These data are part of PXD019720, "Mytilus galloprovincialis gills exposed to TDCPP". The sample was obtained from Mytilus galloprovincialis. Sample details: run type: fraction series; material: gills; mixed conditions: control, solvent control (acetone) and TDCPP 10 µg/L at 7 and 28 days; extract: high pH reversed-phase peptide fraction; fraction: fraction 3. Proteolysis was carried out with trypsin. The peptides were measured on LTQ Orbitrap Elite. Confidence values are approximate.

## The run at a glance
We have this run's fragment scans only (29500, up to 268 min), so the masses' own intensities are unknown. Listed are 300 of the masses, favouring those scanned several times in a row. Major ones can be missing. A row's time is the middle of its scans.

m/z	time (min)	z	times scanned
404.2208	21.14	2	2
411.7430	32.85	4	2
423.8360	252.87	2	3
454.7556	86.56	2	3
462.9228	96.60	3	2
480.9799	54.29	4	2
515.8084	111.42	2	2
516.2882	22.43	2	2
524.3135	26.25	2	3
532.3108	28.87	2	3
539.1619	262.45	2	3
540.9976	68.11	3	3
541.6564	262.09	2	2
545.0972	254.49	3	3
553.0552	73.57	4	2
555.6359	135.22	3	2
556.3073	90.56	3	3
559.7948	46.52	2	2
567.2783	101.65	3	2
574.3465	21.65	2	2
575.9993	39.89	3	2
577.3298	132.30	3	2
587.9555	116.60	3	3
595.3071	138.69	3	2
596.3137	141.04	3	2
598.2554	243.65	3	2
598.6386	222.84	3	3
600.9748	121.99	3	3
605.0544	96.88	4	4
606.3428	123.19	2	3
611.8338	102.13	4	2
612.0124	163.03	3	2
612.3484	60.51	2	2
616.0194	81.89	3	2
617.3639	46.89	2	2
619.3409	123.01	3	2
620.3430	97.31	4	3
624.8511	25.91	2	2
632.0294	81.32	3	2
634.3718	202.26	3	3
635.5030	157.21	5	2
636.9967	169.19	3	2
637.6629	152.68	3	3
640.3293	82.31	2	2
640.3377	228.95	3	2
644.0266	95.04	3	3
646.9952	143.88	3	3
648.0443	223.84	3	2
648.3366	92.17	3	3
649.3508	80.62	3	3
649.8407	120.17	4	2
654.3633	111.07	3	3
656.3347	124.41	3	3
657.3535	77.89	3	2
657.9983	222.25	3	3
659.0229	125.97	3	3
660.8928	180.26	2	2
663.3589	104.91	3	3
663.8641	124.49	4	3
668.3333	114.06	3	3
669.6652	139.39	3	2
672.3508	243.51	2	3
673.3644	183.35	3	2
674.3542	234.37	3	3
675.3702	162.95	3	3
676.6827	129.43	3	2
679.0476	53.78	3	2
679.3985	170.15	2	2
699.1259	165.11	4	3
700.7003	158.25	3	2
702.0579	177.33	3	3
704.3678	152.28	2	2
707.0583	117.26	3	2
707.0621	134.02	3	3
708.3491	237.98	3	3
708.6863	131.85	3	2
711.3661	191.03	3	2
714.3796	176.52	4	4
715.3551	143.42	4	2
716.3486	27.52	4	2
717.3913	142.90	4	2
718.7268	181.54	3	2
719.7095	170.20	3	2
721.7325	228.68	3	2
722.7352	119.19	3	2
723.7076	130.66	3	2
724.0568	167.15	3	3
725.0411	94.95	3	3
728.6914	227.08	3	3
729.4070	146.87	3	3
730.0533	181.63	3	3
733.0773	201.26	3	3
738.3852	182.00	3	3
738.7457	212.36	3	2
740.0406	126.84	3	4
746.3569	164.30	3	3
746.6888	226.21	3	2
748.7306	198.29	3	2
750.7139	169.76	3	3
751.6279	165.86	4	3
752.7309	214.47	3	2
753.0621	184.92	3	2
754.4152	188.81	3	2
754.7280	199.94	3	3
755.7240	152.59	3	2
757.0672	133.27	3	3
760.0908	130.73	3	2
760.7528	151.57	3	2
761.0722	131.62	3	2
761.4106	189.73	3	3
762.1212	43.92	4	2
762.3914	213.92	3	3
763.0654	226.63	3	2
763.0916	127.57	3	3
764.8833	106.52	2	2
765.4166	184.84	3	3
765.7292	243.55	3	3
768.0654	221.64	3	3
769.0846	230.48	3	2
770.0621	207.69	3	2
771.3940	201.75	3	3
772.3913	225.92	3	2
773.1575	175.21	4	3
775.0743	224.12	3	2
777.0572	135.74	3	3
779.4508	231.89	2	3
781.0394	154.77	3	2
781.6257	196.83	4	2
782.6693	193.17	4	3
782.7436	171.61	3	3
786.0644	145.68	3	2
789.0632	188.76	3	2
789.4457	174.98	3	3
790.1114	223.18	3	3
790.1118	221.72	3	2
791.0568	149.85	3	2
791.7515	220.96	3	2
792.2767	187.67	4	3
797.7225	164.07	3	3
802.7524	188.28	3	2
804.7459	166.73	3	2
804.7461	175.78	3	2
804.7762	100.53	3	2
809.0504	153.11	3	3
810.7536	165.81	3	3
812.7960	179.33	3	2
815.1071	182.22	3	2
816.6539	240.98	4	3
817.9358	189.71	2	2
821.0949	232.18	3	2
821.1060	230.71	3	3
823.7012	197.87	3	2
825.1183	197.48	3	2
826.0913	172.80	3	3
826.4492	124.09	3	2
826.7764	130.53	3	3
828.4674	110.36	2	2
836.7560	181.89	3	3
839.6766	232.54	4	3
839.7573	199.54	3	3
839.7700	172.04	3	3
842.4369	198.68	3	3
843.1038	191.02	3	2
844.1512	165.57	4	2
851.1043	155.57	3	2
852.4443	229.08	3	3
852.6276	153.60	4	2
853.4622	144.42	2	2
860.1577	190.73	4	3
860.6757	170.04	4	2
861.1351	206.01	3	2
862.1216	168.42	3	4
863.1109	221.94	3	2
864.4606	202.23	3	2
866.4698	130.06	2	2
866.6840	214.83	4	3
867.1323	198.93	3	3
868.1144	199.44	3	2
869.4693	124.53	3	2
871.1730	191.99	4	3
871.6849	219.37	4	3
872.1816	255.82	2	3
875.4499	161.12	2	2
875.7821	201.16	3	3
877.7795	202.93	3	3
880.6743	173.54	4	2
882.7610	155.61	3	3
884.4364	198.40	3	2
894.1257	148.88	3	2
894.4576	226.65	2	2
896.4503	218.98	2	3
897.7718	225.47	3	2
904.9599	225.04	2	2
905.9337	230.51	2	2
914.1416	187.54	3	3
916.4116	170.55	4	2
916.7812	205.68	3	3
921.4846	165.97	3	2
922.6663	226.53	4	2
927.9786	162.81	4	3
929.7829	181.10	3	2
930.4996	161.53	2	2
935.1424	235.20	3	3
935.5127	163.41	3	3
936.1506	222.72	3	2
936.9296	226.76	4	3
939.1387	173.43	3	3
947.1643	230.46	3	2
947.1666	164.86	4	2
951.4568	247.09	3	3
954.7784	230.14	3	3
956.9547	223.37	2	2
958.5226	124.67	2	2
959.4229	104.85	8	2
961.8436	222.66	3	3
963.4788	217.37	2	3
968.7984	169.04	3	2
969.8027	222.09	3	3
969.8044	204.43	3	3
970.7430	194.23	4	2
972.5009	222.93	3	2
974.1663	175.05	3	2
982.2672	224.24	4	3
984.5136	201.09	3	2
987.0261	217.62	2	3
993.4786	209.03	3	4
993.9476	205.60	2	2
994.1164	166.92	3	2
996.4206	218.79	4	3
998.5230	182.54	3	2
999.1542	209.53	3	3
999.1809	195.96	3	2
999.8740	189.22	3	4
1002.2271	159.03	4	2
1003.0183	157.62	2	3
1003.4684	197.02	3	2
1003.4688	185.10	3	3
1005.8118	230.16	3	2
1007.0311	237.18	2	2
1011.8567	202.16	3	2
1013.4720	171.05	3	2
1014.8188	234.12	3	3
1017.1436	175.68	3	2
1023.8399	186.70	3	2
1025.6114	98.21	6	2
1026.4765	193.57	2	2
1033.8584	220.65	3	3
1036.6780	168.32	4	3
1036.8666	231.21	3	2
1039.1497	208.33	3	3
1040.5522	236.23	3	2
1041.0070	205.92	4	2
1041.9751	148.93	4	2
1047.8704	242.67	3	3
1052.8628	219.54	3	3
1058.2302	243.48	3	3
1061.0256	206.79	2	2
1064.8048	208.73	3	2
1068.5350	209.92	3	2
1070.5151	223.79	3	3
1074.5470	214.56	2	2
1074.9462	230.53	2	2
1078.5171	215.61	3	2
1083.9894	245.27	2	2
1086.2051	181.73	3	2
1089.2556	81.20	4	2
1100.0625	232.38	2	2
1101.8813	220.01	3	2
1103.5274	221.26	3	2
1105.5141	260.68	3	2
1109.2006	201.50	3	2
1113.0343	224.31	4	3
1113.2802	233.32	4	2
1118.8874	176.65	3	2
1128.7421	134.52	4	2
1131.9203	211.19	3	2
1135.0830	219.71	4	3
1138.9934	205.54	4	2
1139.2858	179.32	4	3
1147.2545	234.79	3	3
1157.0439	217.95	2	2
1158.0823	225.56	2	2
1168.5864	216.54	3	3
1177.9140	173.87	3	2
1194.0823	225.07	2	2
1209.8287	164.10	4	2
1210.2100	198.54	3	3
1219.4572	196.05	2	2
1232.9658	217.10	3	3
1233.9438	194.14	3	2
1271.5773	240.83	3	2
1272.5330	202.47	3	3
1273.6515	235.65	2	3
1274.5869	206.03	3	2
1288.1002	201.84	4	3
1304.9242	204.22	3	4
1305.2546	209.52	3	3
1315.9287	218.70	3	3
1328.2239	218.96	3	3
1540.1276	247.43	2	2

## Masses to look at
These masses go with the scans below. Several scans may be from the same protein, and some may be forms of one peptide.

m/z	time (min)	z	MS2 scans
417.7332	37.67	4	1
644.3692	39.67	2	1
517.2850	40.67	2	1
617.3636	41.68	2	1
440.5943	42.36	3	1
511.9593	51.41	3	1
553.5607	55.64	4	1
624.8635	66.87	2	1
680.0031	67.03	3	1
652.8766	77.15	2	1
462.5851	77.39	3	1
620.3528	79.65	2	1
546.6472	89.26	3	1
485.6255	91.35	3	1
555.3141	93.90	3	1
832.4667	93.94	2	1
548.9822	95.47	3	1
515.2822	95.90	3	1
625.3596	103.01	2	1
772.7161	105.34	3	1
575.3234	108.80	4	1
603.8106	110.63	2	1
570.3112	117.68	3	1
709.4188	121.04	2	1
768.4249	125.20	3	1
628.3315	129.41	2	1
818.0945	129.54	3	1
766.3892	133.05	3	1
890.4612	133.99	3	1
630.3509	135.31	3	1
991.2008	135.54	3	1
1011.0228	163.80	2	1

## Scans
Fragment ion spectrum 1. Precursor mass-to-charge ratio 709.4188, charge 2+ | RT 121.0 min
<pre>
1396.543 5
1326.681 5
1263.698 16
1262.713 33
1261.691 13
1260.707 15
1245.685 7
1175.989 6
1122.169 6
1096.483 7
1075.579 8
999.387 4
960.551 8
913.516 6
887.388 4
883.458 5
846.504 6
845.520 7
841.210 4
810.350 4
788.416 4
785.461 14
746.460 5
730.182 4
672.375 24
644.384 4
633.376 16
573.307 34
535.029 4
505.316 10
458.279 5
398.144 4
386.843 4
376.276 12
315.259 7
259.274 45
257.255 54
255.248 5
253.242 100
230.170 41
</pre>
Proposed sequence: [TMT6plex]-IDDVIQEK[TMT6plex] [99%]
Source protein: Putative C1q domain containing protein MgC1q19 (MgC1q19, F0V456)
Peaks accounted for: y1 (376.276) | y2 (505.316) | y3 (633.376) | y4 (746.460) | y5 (845.520) | y6 (960.551) | y7 (1075.579) | b2 (458.279) | b3 (573.307) | b4 (672.375) | b5 (785.461) | b6 (913.516) | a1 (315.259) | a4 (644.384) | whole tag (230.170)

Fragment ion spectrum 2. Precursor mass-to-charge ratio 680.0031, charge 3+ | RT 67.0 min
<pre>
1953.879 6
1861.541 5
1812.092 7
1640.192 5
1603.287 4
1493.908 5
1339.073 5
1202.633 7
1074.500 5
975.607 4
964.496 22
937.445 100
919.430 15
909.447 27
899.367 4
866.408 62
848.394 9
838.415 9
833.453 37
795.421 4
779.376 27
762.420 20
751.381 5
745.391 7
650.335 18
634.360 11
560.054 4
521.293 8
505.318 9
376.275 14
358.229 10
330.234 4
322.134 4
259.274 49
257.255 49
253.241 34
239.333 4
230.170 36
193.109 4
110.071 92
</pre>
Proposed sequence: [TMT6plex]-QYEESAHMAQEEK[TMT6plex] [99%]
Source protein: Radixin (MGAL_10B004859, A0A8B6D4L6)
Peaks accounted for: y1 (376.275) | y2 (505.318) | y3 (634.360) | y4 (762.420) | y5 (833.453) | y6 (964.496) | b1 (358.229) | b2 (521.293) | b3 (650.335) | b4 (779.376) | b5 (866.408) | b6 (937.445) | b7 (1074.500) | y4-NH3 (745.391) | b5-H2O (848.394) | b6-H2O (919.430) | a1 (330.234) | a4 (751.381) | a5 (838.415) | a6 (909.447) | H immonium (110.071) | whole tag (230.170)

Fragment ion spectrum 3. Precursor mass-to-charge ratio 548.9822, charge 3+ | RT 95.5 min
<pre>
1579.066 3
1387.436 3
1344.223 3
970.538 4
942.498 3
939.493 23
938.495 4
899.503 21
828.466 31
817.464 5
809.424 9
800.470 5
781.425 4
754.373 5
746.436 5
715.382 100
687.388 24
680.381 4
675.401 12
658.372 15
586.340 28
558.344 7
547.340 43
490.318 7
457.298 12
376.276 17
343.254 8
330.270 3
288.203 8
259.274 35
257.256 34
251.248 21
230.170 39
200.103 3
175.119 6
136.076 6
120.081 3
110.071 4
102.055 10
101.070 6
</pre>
Proposed sequence: [TMT6plex]-LNEEIAAQGNK[TMT6plex] [99%]
Source protein: glutamate--tRNA ligase (MGAL_10B036714, A0A8B6CIW3)
Peaks accounted for: y1 (376.276) | y2 (490.318) | y3 (547.340) | y4 (675.401) | y5 (746.436) | b1 (343.254) | b2 (457.298) | b3 (586.340) | b4 (715.382) | b5 (828.466) | b6 (899.503) | b7 (970.538) | y4-NH3 (658.372) | a3 (558.344) | a4 (687.388) | a5 (800.470) | int AQ (200.103) | Q immonium (101.070) | E immonium (102.055) | whole tag (230.170)

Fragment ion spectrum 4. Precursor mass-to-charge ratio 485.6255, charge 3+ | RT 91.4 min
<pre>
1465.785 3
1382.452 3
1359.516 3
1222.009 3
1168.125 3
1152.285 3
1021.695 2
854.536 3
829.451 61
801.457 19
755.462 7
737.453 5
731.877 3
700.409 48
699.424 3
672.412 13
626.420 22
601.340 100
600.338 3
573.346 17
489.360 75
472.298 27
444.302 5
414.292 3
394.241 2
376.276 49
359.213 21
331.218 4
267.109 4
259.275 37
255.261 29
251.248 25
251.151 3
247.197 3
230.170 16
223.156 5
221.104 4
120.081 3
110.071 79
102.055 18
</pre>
Proposed sequence: [TMT6plex]-EIEVEHLK[TMT6plex] [99%]
Source protein: Myosin XVIII (MGAL_10B019248, A0A8B6FHP7)
Peaks accounted for: y1 (376.276) | y2 (489.360) | y3 (626.420) | y4 (755.462) | y5 (854.536) | b1 (359.213) | b2 (472.298) | b3 (601.340) | b4 (700.409) | b5 (829.451) | y4-H2O (737.453) | a1 (331.218) | a2 (444.302) | a3 (573.346) | a4 (672.412) | a5 (801.457) | int HL-CO (223.156) | int HL (251.151) | int EH (267.109) | E immonium (102.055) | H immonium (110.071) | whole tag (230.170)

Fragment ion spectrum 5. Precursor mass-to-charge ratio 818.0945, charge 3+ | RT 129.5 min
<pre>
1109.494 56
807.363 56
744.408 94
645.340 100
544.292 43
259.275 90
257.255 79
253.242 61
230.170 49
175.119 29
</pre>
Proposed sequence: [TMT6plex]-AAGDTVVLEIQYRPEEYNR [90%]
Source protein: Disks large protein 1 (MGAL_10B041582, A0A8B6ENN7)
Peaks accounted for: y1 (175.119) | y6 (807.363) | b4 (544.292) | b5 (645.340) | b6 (744.408) | y8-NH3 (1109.494) | whole tag (230.170)

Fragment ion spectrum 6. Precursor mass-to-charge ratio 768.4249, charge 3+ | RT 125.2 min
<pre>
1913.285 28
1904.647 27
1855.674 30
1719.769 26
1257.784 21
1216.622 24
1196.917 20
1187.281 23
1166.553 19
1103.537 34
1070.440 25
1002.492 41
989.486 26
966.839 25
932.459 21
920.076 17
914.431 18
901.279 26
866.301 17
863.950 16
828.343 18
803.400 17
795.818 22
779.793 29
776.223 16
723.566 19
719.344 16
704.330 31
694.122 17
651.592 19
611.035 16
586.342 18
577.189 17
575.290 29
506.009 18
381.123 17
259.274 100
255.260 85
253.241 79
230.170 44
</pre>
Proposed sequence: [TMT6plex]-K[TMT6plex]IEEELTAQVEQANSR [90%]
Source protein: Structural maintenance of chromosomes protein (MGAL_10B028162, A0A8B6FDQ4)
Peaks accounted for: y5 (575.290) | y6 (704.330) | y7 (803.400) | y9 (1002.492) | y10 (1103.537) | y11 (1216.622) | y8-NH3 (914.431) | whole tag (230.170)

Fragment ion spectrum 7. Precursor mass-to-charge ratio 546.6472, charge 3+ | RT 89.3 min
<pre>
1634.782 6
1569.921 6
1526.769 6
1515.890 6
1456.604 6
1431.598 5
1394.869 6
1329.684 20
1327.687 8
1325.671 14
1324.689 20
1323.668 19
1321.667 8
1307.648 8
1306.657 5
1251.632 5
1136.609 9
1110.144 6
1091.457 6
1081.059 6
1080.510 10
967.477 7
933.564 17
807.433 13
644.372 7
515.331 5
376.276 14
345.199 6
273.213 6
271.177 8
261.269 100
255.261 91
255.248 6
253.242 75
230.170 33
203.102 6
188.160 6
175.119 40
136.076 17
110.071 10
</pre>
Proposed sequence: [TMT6plex]-DK[TMT6plex]EYENIIR [90%]
Source protein: Ubiquitin-conjugating enzyme E2 R (MGAL_10B037154, A0A8B6ED43)
Peaks accounted for: y1 (175.119) | y4 (515.331) | y5 (644.372) | y6 (807.433) | b1 (345.199) | y2-NH3 (271.177) | Y immonium (136.076) | whole tag (230.170)

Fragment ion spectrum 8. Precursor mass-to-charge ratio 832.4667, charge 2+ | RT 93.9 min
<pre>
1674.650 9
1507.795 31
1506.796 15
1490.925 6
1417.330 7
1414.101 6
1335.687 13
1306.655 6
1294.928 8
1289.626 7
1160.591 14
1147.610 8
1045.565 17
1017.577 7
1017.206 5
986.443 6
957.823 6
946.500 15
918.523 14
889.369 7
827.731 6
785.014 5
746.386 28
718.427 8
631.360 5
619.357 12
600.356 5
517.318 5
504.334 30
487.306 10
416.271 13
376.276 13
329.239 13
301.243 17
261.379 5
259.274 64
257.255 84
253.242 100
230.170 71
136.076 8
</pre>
Proposed sequence: [TMT6plex]-VSTNDSLVDQK[TMT6plex] [99%]
Source protein: Uncharacterized protein (MGAL_10B007446, A0A8B6CXF7)
Peaks accounted for: y1 (376.276) | y2 (504.334) | y3 (619.357) | y4 (718.427) | y8 (1147.610) | y10 (1335.687) | b1 (329.239) | b2 (416.271) | b3 (517.318) | b4 (631.360) | b5 (746.386) | b7 (946.500) | b8 (1045.565) | b9 (1160.591) | y2-NH3 (487.306) | a1 (301.243) | a8 (1017.577) | whole tag (230.170)

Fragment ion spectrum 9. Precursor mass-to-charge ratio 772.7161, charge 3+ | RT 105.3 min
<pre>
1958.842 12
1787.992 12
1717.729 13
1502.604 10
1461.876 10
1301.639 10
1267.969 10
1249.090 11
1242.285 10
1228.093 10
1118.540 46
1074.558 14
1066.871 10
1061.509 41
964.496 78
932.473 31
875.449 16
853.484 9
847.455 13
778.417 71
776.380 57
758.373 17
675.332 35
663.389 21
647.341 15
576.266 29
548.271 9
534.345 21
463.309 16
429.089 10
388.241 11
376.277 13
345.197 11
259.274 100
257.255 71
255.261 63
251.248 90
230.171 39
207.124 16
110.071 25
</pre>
Proposed sequence: [TMT6plex]-DAC[Carbamidomethyl]VTVGEGPHWDEASK[TMT6plex] [99%]
Source protein: Regucalcin (MGAL_10B087302, A0A8B6HEL4)
Peaks accounted for: y1 (376.277) | y2 (463.309) | y3 (534.345) | y4 (663.389) | y5 (778.417) | y6 (964.496) | b1 (345.197) | b3 (576.266) | b4 (675.332) | b5 (776.380) | b6 (875.449) | b7 (932.473) | b8 (1061.509) | b9 (1118.540) | b5-H2O (758.373) | a2 (388.241) | a3 (548.271) | a4 (647.341) | a6 (847.455) | H immonium (110.071) | whole tag (230.171)

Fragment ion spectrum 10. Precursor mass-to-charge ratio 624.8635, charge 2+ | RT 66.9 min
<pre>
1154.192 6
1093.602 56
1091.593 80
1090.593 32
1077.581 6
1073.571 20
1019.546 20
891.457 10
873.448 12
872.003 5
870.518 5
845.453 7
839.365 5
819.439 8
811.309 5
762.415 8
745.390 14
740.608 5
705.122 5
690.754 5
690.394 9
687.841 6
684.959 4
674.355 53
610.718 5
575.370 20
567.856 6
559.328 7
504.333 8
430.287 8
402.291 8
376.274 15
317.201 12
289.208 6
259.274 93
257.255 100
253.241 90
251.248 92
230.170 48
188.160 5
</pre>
Proposed sequence: [TMT6plex]-SLEDAQK[TMT6plex] [99%]
Source protein: Coiled-coil domain-containing protein 171 (MGAL_10B033415, A0A8B6FZ96)
Peaks accounted for: y1 (376.274) | y2 (504.333) | y3 (575.370) | y4 (690.394) | y5 (819.439) | b1 (317.201) | b2 (430.287) | b3 (559.328) | b4 (674.355) | b5 (745.390) | b6 (873.448) | a1 (289.208) | a2 (402.291) | a6 (845.453) | whole tag (230.170)

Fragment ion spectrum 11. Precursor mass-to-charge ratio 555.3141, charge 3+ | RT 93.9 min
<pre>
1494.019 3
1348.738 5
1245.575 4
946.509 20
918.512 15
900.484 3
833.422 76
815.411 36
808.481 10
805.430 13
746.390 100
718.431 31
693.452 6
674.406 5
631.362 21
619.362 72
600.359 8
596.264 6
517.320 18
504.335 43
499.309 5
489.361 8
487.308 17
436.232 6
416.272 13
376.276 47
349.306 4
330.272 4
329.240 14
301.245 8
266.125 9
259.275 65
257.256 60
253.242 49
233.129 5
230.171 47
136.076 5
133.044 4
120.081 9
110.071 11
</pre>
The same neutral mass as scan 8, at another charge and at about the same time. Shared peaks include that scan's b3, b4, b5, b7, y1, y2, y3 and y4.
Proposed sequence: [TMT6plex]-VSTNDSLVDQK[TMT6plex] [99%]
Source protein: Uncharacterized protein (MGAL_10B007446, A0A8B6CXF7)
Peaks accounted for: y1 (376.276) | y2 (504.335) | y3 (619.362) | y4 (718.431) | b1 (329.240) | b2 (416.272) | b3 (517.320) | b4 (631.362) | b5 (746.390) | b6 (833.422) | b7 (946.509) | y2-NH3 (487.308) | b3-H2O (499.309) | b6-H2O (815.411) | a1 (301.245) | a6 (805.430) | a7 (918.512) | whole tag (230.171)

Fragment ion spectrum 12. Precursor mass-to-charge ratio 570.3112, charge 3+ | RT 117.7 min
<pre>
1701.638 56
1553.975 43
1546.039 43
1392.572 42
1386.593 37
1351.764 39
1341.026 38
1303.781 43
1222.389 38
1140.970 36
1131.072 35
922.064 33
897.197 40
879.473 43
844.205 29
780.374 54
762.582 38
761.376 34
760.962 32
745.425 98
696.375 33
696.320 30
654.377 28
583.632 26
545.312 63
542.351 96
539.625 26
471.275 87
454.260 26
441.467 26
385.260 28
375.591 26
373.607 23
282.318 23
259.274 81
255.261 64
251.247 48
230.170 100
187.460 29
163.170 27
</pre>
Proposed sequence: [TMT6plex]-ISDVTIADC[Carbamidomethyl]EK[TMT6plex] [90%]
Source protein: Uridine diphosphate glucose pyrophosphatase NUDT14 (MGAL_10B084625, A0A8B6DCC2)
Peaks accounted for: y4 (780.374) | b3 (545.312) | b5 (745.425) | whole tag (230.170)

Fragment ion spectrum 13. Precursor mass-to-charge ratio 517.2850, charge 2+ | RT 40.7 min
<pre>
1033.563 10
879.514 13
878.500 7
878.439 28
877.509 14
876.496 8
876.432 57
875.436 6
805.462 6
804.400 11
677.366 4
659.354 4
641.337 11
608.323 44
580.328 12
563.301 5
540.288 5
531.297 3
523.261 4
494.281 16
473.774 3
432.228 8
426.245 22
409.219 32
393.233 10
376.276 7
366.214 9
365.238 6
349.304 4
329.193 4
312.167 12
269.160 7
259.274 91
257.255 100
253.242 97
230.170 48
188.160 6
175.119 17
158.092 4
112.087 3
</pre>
Proposed sequence: [TMT6plex]-YTNPPGR [99%]
Source protein: C1q domain-containing protein (MGAL_10B042162, A0A8B6FXF1)
Peaks accounted for: y1 (175.119) | y3 (329.193) | y4 (426.245) | y5 (540.288) | y6 (641.337) | b1 (393.233) | b2 (494.281) | b3 (608.323) | y1-NH3 (158.092) | y3-NH3 (312.167) | y4-NH3 (409.219) | y5-NH3 (523.261) | a1 (365.238) | a3 (580.328) | precursor (1033.563) | R-NH3 immonium (112.087) | whole tag (230.170)

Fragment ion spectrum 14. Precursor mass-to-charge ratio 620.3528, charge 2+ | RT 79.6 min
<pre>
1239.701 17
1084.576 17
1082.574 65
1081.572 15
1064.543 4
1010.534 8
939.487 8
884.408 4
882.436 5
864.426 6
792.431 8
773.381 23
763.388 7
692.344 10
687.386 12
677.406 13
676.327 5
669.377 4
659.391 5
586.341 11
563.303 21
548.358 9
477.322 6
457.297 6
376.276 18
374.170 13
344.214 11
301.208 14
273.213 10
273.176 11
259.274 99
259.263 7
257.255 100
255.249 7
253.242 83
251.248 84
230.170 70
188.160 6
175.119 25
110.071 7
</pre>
Proposed sequence: [TMT6plex]-AFDEATK[TMT6plex] [99%]
Source protein: Medium-chain specific acyl-CoA dehydrogenase, mitochondrial (MGAL_10B094572, A0A8B6GGQ7)
Peaks accounted for: y1 (376.276) | y2 (477.322) | y3 (548.358) | y4 (677.406) | y5 (792.431) | y6 (939.487) | b1 (301.208) | b3 (563.303) | b4 (692.344) | b5 (763.388) | b6 (864.426) | y4-H2O (659.391) | a1 (273.213) | precursor (1239.701) | whole tag (230.170)

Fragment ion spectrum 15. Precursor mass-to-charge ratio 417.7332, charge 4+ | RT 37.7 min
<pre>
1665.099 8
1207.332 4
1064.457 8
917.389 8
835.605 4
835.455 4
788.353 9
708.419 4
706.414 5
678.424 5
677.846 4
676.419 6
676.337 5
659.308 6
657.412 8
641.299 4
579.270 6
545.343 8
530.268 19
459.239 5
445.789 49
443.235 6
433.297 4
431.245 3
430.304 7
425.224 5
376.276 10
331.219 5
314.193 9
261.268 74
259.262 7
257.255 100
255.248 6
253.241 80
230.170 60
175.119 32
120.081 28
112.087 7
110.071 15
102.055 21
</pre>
Proposed sequence: [TMT6plex]-K[TMT6plex]FEEESERR [90%]
Source protein: a variant or close relative of Radixin (MGAL_10B004859, A0A8B6D4L6)
Peaks accounted for: y1 (175.119) | y2 (331.219) | y5 (676.337) | y2-NH3 (314.193) | y3-NH3 (443.235) | y4-NH3 (530.268) | y5-NH3 (659.308) | y6-NH3 (788.353) | y7-NH3 (917.389) | y8-NH3 (1064.457) | E immonium (102.055) | R-NH3 immonium (112.087) | F immonium (120.081) | whole tag (230.170)

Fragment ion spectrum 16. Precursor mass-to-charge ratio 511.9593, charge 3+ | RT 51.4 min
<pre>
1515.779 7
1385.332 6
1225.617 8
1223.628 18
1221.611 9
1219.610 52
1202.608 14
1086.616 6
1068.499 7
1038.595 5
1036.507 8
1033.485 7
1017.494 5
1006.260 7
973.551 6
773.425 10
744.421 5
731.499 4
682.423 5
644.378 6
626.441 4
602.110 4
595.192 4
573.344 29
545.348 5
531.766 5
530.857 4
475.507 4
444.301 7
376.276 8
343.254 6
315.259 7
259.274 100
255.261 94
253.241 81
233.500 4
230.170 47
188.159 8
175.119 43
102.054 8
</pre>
Proposed sequence: [TMT6plex]-LTEAEK[TMT6plex]NDR [99%]
Source protein: Radixin (MGAL_10B004859, A0A8B6D4L6)
Peaks accounted for: y1 (175.119) | b1 (343.254) | b2 (444.301) | b3 (573.344) | b4 (644.378) | b5 (773.425) | y4-NH3 (744.421) | a1 (315.259) | a3 (545.348) | E immonium (102.054) | whole tag (230.170)

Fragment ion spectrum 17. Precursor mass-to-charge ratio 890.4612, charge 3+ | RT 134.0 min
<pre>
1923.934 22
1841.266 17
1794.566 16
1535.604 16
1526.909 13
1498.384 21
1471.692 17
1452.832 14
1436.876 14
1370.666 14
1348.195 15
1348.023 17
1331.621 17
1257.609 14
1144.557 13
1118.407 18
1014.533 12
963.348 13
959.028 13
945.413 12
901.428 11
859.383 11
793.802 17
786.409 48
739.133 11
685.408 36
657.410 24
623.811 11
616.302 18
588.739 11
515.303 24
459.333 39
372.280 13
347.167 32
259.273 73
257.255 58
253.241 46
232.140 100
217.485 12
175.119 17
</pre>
Proposed sequence: not identified

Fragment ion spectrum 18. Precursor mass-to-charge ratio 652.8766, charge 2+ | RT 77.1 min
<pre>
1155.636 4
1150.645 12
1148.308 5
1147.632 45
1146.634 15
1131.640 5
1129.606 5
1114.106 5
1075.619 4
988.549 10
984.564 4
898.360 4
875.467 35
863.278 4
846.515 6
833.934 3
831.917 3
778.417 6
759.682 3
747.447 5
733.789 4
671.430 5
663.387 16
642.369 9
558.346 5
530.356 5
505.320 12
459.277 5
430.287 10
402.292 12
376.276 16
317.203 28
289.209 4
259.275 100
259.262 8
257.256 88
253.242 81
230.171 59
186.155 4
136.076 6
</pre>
Proposed sequence: [TMT6plex]-SLPDGTEK[TMT6plex] [99%]
Source protein: Phosphotransferase (MGAL_10B055960, A0A8B6EH49)
Peaks accounted for: y1 (376.276) | y2 (505.320) | y4 (663.387) | y5 (778.417) | y6 (875.467) | y7 (988.549) | b1 (317.203) | b2 (430.287) | b4 (642.369) | a1 (289.209) | a2 (402.292) | whole tag (230.171)

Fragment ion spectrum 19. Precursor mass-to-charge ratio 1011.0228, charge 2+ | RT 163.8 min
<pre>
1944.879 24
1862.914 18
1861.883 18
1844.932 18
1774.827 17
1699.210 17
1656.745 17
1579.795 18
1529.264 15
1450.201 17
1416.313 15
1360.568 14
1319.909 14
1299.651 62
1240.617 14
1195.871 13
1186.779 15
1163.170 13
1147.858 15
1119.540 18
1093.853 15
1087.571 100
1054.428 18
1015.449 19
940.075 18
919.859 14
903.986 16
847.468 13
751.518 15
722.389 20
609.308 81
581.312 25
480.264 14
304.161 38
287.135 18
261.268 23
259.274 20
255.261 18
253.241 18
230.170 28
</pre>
Proposed sequence: [TMT6plex]-SYELPDGQVITIGDER [90%]
Source protein: Actin (MGAL_10B057782, A0A8B6E8X9)
Peaks accounted for: y2 (304.161) | y10 (1087.571) | y12 (1299.651) | b2 (480.264) | b3 (609.308) | b4 (722.389) | b8 (1119.540) | y2-NH3 (287.135) | a3 (581.312) | whole tag (230.170)

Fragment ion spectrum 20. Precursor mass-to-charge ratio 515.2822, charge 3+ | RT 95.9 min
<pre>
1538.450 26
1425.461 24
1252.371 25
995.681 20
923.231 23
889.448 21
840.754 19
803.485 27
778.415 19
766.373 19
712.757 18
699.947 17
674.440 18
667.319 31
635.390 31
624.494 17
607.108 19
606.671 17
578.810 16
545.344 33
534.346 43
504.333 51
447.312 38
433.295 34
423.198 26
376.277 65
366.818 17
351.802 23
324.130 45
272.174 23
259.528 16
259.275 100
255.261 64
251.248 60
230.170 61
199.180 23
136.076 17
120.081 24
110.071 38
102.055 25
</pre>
Proposed sequence: EHGVPFLETSAK[TMT6plex] [99%]
Source protein: Ras-related protein Rab-10 (MGAL_10B063610, A0A8B6E2U8)
Peaks accounted for: y1 (376.277) | y2 (447.312) | y3 (534.346) | y4 (635.390) | b3 (324.130) | b4 (423.198) | b6 (667.319) | a1 (102.055) | H immonium (110.071) | F immonium (120.081) | whole tag (230.170)

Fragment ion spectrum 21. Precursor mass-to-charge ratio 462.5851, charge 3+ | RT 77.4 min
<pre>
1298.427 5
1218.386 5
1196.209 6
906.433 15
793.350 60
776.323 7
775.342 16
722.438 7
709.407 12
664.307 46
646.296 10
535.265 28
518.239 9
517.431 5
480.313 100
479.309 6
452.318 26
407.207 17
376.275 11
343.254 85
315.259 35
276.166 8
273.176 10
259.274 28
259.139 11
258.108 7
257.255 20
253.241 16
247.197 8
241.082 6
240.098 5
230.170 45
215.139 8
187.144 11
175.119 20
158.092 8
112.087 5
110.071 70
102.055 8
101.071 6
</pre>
Proposed sequence: [TMT6plex]-LHLEEQMTR [99%]
Source protein: Myosin XVIII (MGAL_10B019248, A0A8B6FHP7)
Peaks accounted for: y1 (175.119) | y2 (276.166) | y3 (407.207) | y4 (535.265) | y5 (664.307) | y6 (793.350) | y7 (906.433) | b1 (343.254) | b2 (480.313) | b4 (722.438) | y1-NH3 (158.092) | y2-NH3 (259.139) | y4-NH3 (518.239) | y5-H2O (646.296) | y6-H2O (775.342) | y6-NH3 (776.323) | a1 (315.259) | a2 (452.318) | int EQ-H2O (240.098) | int EQ (258.108) | Q immonium (101.071) | E immonium (102.055) | H immonium (110.071) | R-NH3 immonium (112.087) | whole tag (230.170)

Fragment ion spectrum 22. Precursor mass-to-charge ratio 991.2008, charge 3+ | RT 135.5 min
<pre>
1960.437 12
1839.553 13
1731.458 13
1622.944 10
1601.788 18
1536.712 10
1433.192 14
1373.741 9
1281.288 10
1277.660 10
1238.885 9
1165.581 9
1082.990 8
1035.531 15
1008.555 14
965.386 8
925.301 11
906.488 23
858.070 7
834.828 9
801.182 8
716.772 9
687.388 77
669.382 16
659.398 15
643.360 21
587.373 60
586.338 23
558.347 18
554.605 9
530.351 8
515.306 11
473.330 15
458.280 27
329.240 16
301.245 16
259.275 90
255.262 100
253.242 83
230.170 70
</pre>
Proposed sequence: [TMT6plex]-VEGATPPPTK[TMT6plex]EEIEEFGDGGPK[TMT6plex] [99%]
Source protein: Death-associated protein 1 (MGAL_10B084403, A0A8B6H151)
Peaks accounted for: y2 (473.330) | y3 (530.351) | y4 (587.373) | y7 (906.488) | y8 (1035.531) | y10 (1277.660) | b1 (329.240) | b2 (458.280) | b3 (515.306) | b4 (586.338) | b5 (687.388) | b5-H2O (669.382) | a1 (301.245) | a4 (558.347) | a5 (659.398) | whole tag (230.170)

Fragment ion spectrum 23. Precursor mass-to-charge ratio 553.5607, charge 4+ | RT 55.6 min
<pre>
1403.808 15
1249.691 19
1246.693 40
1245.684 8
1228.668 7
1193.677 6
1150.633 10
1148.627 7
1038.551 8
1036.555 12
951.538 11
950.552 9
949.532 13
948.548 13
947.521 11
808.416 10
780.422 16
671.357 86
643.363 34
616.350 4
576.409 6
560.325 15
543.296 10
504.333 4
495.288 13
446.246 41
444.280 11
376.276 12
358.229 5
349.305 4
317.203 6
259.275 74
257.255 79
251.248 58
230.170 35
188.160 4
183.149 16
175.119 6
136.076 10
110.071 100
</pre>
Proposed sequence: [TMT6plex]-SEPQHPLSEEDK[TMT6plex]K[TMT6plex] [99%]
Source protein: 26S proteasome regulatory subunit N2 (MGAL_10B036886, A0A8B6FQD5)
Peaks accounted for: y1 (376.276) | y6 (1193.677) | y8 (1403.808) | b1 (317.203) | b2 (446.246) | b3 (543.296) | b4 (671.357) | b5 (808.416) | a4 (643.363) | a5 (780.422) | H immonium (110.071) | whole tag (230.170)

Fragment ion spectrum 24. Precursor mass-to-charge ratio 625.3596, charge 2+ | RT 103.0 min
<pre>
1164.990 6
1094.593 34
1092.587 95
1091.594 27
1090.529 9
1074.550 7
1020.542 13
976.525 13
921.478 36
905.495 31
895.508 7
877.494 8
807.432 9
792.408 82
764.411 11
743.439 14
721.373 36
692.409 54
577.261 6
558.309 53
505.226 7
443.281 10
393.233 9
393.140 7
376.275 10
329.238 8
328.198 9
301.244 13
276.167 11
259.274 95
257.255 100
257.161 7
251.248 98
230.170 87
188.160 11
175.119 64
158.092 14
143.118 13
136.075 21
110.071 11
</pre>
Proposed sequence: [TMT6plex]-VNDYALAVR [99%]
Source protein: Cytochrome c oxidase subunit 5A, mitochondrial (MGAL_10B070597, A0A8B6C1B9)
Peaks accounted for: y1 (175.119) | y6 (692.409) | y7 (807.432) | y8 (921.478) | b1 (329.238) | b2 (443.281) | b3 (558.309) | b4 (721.373) | b5 (792.408) | b6 (905.495) | b7 (976.525) | y1-NH3 (158.092) | y2-NH3 (257.161) | y3-NH3 (328.198) | a1 (301.244) | a5 (764.411) | a6 (877.494) | int NDY (393.140) | Y immonium (136.075) | whole tag (230.170)

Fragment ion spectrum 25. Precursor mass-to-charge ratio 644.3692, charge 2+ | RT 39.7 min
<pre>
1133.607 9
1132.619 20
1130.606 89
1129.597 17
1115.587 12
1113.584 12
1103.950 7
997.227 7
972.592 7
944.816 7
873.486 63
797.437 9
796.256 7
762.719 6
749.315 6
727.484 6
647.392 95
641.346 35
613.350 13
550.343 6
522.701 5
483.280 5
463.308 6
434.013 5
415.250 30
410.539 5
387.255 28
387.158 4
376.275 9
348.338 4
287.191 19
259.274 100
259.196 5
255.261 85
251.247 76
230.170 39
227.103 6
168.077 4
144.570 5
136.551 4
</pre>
Proposed sequence: [TMT6plex]-GQPEPSSK[TMT6plex] [99%]
Source protein: SH2 domain-containing protein (MGAL_10B028319, A0A8B6ETC0)
Peaks accounted for: y1 (376.275) | y2 (463.308) | y3 (550.343) | y4 (647.392) | y6 (873.486) | b1 (287.191) | b2 (415.250) | b4 (641.346) | a1 (259.196) | a2 (387.255) | a4 (613.350) | whole tag (230.170)

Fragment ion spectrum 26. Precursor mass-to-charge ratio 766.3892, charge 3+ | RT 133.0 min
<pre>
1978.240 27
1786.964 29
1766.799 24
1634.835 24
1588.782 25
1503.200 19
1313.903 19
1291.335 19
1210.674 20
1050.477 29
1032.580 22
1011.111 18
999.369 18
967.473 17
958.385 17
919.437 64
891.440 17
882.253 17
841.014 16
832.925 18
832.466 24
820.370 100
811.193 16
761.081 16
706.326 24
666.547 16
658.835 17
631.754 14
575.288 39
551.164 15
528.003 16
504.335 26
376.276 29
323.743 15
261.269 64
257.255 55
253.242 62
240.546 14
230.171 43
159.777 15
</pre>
Proposed sequence: [TMT6plex]-ESEMNVMQSSLEQAQK[TMT6plex] [99%]
Source protein: a variant or close relative of Radixin (MGAL_10B004859, A0A8B6D4L6)
Peaks accounted for: y1 (376.276) | y2 (504.335) | y5 (832.466) | y7 (1032.580) | b3 (575.288) | b4 (706.326) | b5 (820.370) | b6 (919.437) | b7 (1050.477) | a6 (891.440) | whole tag (230.171)

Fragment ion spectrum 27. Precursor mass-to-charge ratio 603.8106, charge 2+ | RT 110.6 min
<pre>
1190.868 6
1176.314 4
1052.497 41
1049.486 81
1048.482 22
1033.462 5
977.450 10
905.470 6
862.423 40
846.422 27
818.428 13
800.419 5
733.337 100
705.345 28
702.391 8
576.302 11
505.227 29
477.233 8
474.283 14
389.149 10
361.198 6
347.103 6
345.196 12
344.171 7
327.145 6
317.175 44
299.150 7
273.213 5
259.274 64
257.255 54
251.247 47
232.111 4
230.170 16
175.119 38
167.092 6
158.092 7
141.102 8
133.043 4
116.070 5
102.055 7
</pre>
Proposed sequence: [TMT6plex]-DC[Carbamidomethyl]VEIWR [98%]
Source protein: Splicing factor, arginine/serine-rich 7 (MGAL_10B045372, A0A8B6EBA2)
Peaks accounted for: y1 (175.119) | y2 (361.198) | y3 (474.283) | y5 (702.391) | y6 (862.423) | b1 (345.196) | b2 (505.227) | b4 (733.337) | b5 (846.422) | y1-NH3 (158.092) | y2-NH3 (344.171) | a2 (477.233) | a3 (576.302) | a4 (705.345) | a5 (818.428) | int C[Carbamidomethyl]VE (389.149) | E immonium (102.055) | C(cam) immonium (133.043) | whole tag (230.170)

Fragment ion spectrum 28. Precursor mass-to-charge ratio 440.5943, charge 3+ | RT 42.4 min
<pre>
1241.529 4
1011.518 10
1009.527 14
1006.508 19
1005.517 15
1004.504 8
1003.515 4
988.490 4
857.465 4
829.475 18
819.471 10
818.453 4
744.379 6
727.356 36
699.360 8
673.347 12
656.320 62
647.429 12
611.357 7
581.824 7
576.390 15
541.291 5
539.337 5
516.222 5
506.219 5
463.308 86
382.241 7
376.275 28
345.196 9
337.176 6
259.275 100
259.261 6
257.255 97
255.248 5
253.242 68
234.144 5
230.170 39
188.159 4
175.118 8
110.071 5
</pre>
Proposed sequence: [TMT6plex]-DRGDAISK[TMT6plex] [99%]
Source protein: Ras-related protein Rab-10 (MGAL_10B063610, A0A8B6E2U8)
Peaks accounted for: y1 (376.275) | y2 (463.308) | y3 (576.390) | y4 (647.429) | y6 (819.471) | b1 (345.196) | b4 (673.347) | b4 2+ (337.176) | b5 (744.379) | b6 (857.465) | b3-NH3 (541.291) | b4-NH3 (656.320) | b5-NH3 (727.356) | a6 (829.475) | whole tag (230.170)

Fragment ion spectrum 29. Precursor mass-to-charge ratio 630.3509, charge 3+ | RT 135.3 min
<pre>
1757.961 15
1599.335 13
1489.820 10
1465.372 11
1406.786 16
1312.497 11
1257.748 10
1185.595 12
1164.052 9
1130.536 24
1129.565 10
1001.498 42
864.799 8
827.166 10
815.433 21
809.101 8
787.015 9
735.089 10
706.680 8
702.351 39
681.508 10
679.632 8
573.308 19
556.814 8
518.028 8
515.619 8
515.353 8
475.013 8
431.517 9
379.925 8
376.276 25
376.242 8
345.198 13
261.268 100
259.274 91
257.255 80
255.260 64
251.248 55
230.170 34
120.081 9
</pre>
Proposed sequence: [TMT6plex]-DIDELADEINRK[TMT6plex] [99%]
Source protein: Structural maintenance of chromosomes protein (MGAL_10B028162, A0A8B6FDQ4)
Peaks accounted for: y1 (376.276) | y11 3+ (515.619) | b1 (345.198) | b3 (573.308) | b4 (702.351) | b5 (815.433) | b7 (1001.498) | b8 (1130.536) | y2-NH3 (515.353) | whole tag (230.170)

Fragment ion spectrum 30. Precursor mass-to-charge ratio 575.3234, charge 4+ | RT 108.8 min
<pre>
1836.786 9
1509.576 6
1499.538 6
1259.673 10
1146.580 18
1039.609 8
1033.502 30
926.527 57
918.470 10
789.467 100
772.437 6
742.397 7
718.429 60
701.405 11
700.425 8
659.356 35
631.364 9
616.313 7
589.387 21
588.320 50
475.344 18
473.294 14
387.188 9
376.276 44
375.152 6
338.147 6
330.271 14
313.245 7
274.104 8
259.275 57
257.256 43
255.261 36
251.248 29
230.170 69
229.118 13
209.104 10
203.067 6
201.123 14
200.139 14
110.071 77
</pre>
Proposed sequence: IDDK[TMT6plex]ATASDLLHAENVK[TMT6plex] [99%]
Source protein: a variant or close relative of Radixin (MGAL_10B004859, A0A8B6D4L6)
Peaks accounted for: y1 (376.276) | y2 (475.344) | y3 (589.387) | y4 (718.429) | y5 (789.467) | y6 (926.527) | y7 (1039.609) | b2 (229.118) | b4 (701.405) | b5 (772.437) | b9 (1146.580) | b10 (1259.673) | y4-H2O (700.425) | a2 (201.123) | int SD (203.067) | int HA (209.104) | int ASD (274.104) | int HAE (338.147) | int TASD (375.152) | int ASDL (387.188) | int DK[TMT6plex] (473.294) | int DDK[TMT6plex] (588.320) | int DDK[TMT6plex]A (659.356) | H immonium (110.071) | whole tag (230.170)

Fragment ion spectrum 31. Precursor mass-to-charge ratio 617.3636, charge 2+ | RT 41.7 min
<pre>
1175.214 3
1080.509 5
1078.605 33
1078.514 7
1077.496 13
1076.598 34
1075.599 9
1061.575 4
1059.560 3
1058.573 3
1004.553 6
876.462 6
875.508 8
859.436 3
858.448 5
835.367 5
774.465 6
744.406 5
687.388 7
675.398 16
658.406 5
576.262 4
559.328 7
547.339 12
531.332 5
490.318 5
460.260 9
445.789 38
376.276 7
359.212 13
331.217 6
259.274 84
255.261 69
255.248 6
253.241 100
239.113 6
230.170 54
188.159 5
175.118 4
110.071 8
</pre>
Proposed sequence: [TMT6plex]-ETVQGNK[TMT6plex] [99%]
Source protein: Putative C1q domain containing protein MgC1q19 (MgC1q19, F0V456)
Peaks accounted for: y1 (376.276) | y2 (490.318) | y3 (547.339) | y4 (675.398) | y5 (774.465) | y6 (875.508) | b1 (359.212) | b2 (460.260) | b3 (559.328) | b4 (687.388) | b5 (744.406) | b6 (858.448) | a1 (331.217) | a3 (531.332) | whole tag (230.170)

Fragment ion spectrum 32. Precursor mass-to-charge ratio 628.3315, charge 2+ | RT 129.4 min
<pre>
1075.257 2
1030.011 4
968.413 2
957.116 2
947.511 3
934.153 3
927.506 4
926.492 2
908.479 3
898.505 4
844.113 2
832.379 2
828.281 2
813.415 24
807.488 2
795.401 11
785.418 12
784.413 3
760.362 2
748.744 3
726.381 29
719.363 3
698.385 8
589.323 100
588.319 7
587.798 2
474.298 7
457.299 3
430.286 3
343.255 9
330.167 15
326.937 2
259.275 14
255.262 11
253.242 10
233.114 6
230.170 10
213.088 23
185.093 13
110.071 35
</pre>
Proposed sequence: [TMT6plex]-LMDHSIPDV [99%]
Source protein: Syntenin-1 (MGAL_10B005038, A0A8B6GFB3)
Peaks accounted for: y2 (233.114) | y3 (330.167) | b1 (343.255) | b2 (474.298) | b3 (589.323) | b4 (726.381) | b5 (813.415) | b6 (926.492) | b5-H2O (795.401) | a4 (698.385) | a5 (785.418) | a6 (898.505) | int PD-CO (185.093) | int PD (213.088) | H immonium (110.071) | whole tag (230.170)

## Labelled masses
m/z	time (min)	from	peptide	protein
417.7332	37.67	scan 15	[TMT6plex]-K[TMT6plex]FEEESERR	a variant or close relative of Radixin (A0A8B6D4L6)
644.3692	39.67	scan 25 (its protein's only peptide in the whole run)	[TMT6plex]-GQPEPSSK[TMT6plex]	SH2 domain-containing protein (A0A8B6ETC0) (rests on one peptide)
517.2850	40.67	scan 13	[TMT6plex]-YTNPPGR	C1q domain-containing protein (A0A8B6FXF1)
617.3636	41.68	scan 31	[TMT6plex]-ETVQGNK[TMT6plex]	MgC1q19
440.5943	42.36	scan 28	[TMT6plex]-DRGDAISK[TMT6plex]	Ras-related protein Rab-10 (A0A8B6E2U8)
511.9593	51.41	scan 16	[TMT6plex]-LTEAEK[TMT6plex]NDR	Radixin (A0A8B6D4L6)
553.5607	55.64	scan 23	[TMT6plex]-SEPQHPLSEEDK[TMT6plex]K[TMT6plex]	26S proteasome regulatory subunit N2 (A0A8B6FQD5)
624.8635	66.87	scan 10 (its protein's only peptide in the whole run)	[TMT6plex]-SLEDAQK[TMT6plex]	Coiled-coil domain-containing protein 171 (A0A8B6FZ96) (rests on one peptide)
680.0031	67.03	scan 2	[TMT6plex]-QYEESAHMAQEEK[TMT6plex]	Radixin (A0A8B6D4L6)
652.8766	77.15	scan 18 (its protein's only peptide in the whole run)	[TMT6plex]-SLPDGTEK[TMT6plex]	Phosphotransferase (A0A8B6EH49) (rests on one peptide)
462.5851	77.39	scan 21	[TMT6plex]-LHLEEQMTR	Myosin XVIII (A0A8B6FHP7)
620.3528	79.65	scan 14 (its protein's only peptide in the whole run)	[TMT6plex]-AFDEATK[TMT6plex]	Medium-chain specific acyl-CoA dehydrogenase, mitochondrial (A0A8B6GGQ7) (rests on one peptide)
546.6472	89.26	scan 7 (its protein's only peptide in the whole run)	[TMT6plex]-DK[TMT6plex]EYENIIR	Ubiquitin-conjugating enzyme E2 R (A0A8B6ED43) (rests on one peptide)
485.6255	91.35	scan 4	[TMT6plex]-EIEVEHLK[TMT6plex]	Myosin XVIII (A0A8B6FHP7)
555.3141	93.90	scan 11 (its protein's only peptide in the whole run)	[TMT6plex]-VSTNDSLVDQK[TMT6plex]	Uncharacterized protein (A0A8B6CXF7) (rests on one peptide)
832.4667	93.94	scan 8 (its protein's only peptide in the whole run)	[TMT6plex]-VSTNDSLVDQK[TMT6plex]	Uncharacterized protein (A0A8B6CXF7) (rests on one peptide)
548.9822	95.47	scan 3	[TMT6plex]-LNEEIAAQGNK[TMT6plex]	glutamate--tRNA ligase (A0A8B6CIW3)
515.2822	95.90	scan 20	EHGVPFLETSAK[TMT6plex]	Ras-related protein Rab-10 (A0A8B6E2U8)
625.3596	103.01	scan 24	[TMT6plex]-VNDYALAVR	Cytochrome c oxidase subunit 5A, mitochondrial (A0A8B6C1B9)
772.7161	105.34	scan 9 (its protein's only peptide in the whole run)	[TMT6plex]-DAC[Carbamidomethyl]VTVGEGPHWDEASK[TMT6plex]	Regucalcin (A0A8B6HEL4) (rests on one peptide)
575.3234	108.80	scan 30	IDDK[TMT6plex]ATASDLLHAENVK[TMT6plex]	a variant or close relative of Radixin (A0A8B6D4L6)
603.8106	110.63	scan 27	[TMT6plex]-DC[Carbamidomethyl]VEIWR	Splicing factor, arginine/serine-rich 7 (A0A8B6EBA2)
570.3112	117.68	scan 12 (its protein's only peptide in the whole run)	[TMT6plex]-ISDVTIADC[Carbamidomethyl]EK[TMT6plex]	Uridine diphosphate glucose pyrophosphatase NUDT14 (A0A8B6DCC2) (rests on one peptide)
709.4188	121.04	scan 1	[TMT6plex]-IDDVIQEK[TMT6plex]	MgC1q19
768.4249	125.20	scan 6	[TMT6plex]-K[TMT6plex]IEEELTAQVEQANSR	Structural maintenance of chromosomes protein (A0A8B6FDQ4)
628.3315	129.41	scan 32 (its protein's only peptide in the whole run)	[TMT6plex]-LMDHSIPDV	Syntenin-1 (A0A8B6GFB3) (rests on one peptide)
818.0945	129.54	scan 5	[TMT6plex]-AAGDTVVLEIQYRPEEYNR	Disks large protein 1 (A0A8B6ENN7)
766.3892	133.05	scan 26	[TMT6plex]-ESEMNVMQSSLEQAQK[TMT6plex]	a variant or close relative of Radixin (A0A8B6D4L6)
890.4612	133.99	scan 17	unknown	-
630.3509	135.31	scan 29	[TMT6plex]-DIDELADEINRK[TMT6plex]	Structural maintenance of chromosomes protein (A0A8B6FDQ4)
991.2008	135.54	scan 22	[TMT6plex]-VEGATPPPTK[TMT6plex]EEIEEFGDGGPK[TMT6plex]	Death-associated protein 1 (A0A8B6H151)
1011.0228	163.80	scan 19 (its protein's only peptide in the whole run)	[TMT6plex]-SYELPDGQVITIGDER	Actin (A0A8B6E8X9) (rests on one peptide)

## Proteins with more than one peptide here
- Scans 1 and 31: 2 peptides of Putative C1q domain containing protein MgC1q19 (MgC1q19, F0V456). These scans cover residues 22-29 and 148-154 of its 164 residues.
- Scans 2, 15, 16, 26 and 30: 5 peptides of Radixin (MGAL_10B004859, A0A8B6D4L6) or of its close relatives.
- Scans 4 and 21: 2 peptides of Myosin XVIII (MGAL_10B019248, A0A8B6FHP7). These scans cover residues 1255-1262 and 1440-1448 of its 1789 residues.
- Scans 6 and 29: 2 peptides of Structural maintenance of chromosomes protein (MGAL_10B028162, A0A8B6FDQ4). These scans cover residues 236-247 and 456-471 of its 1248 residues.
- Scans 20 and 28: 2 peptides of Ras-related protein Rab-10 (MGAL_10B063610, A0A8B6E2U8). These scans cover residues 135-154 of its 199 residues.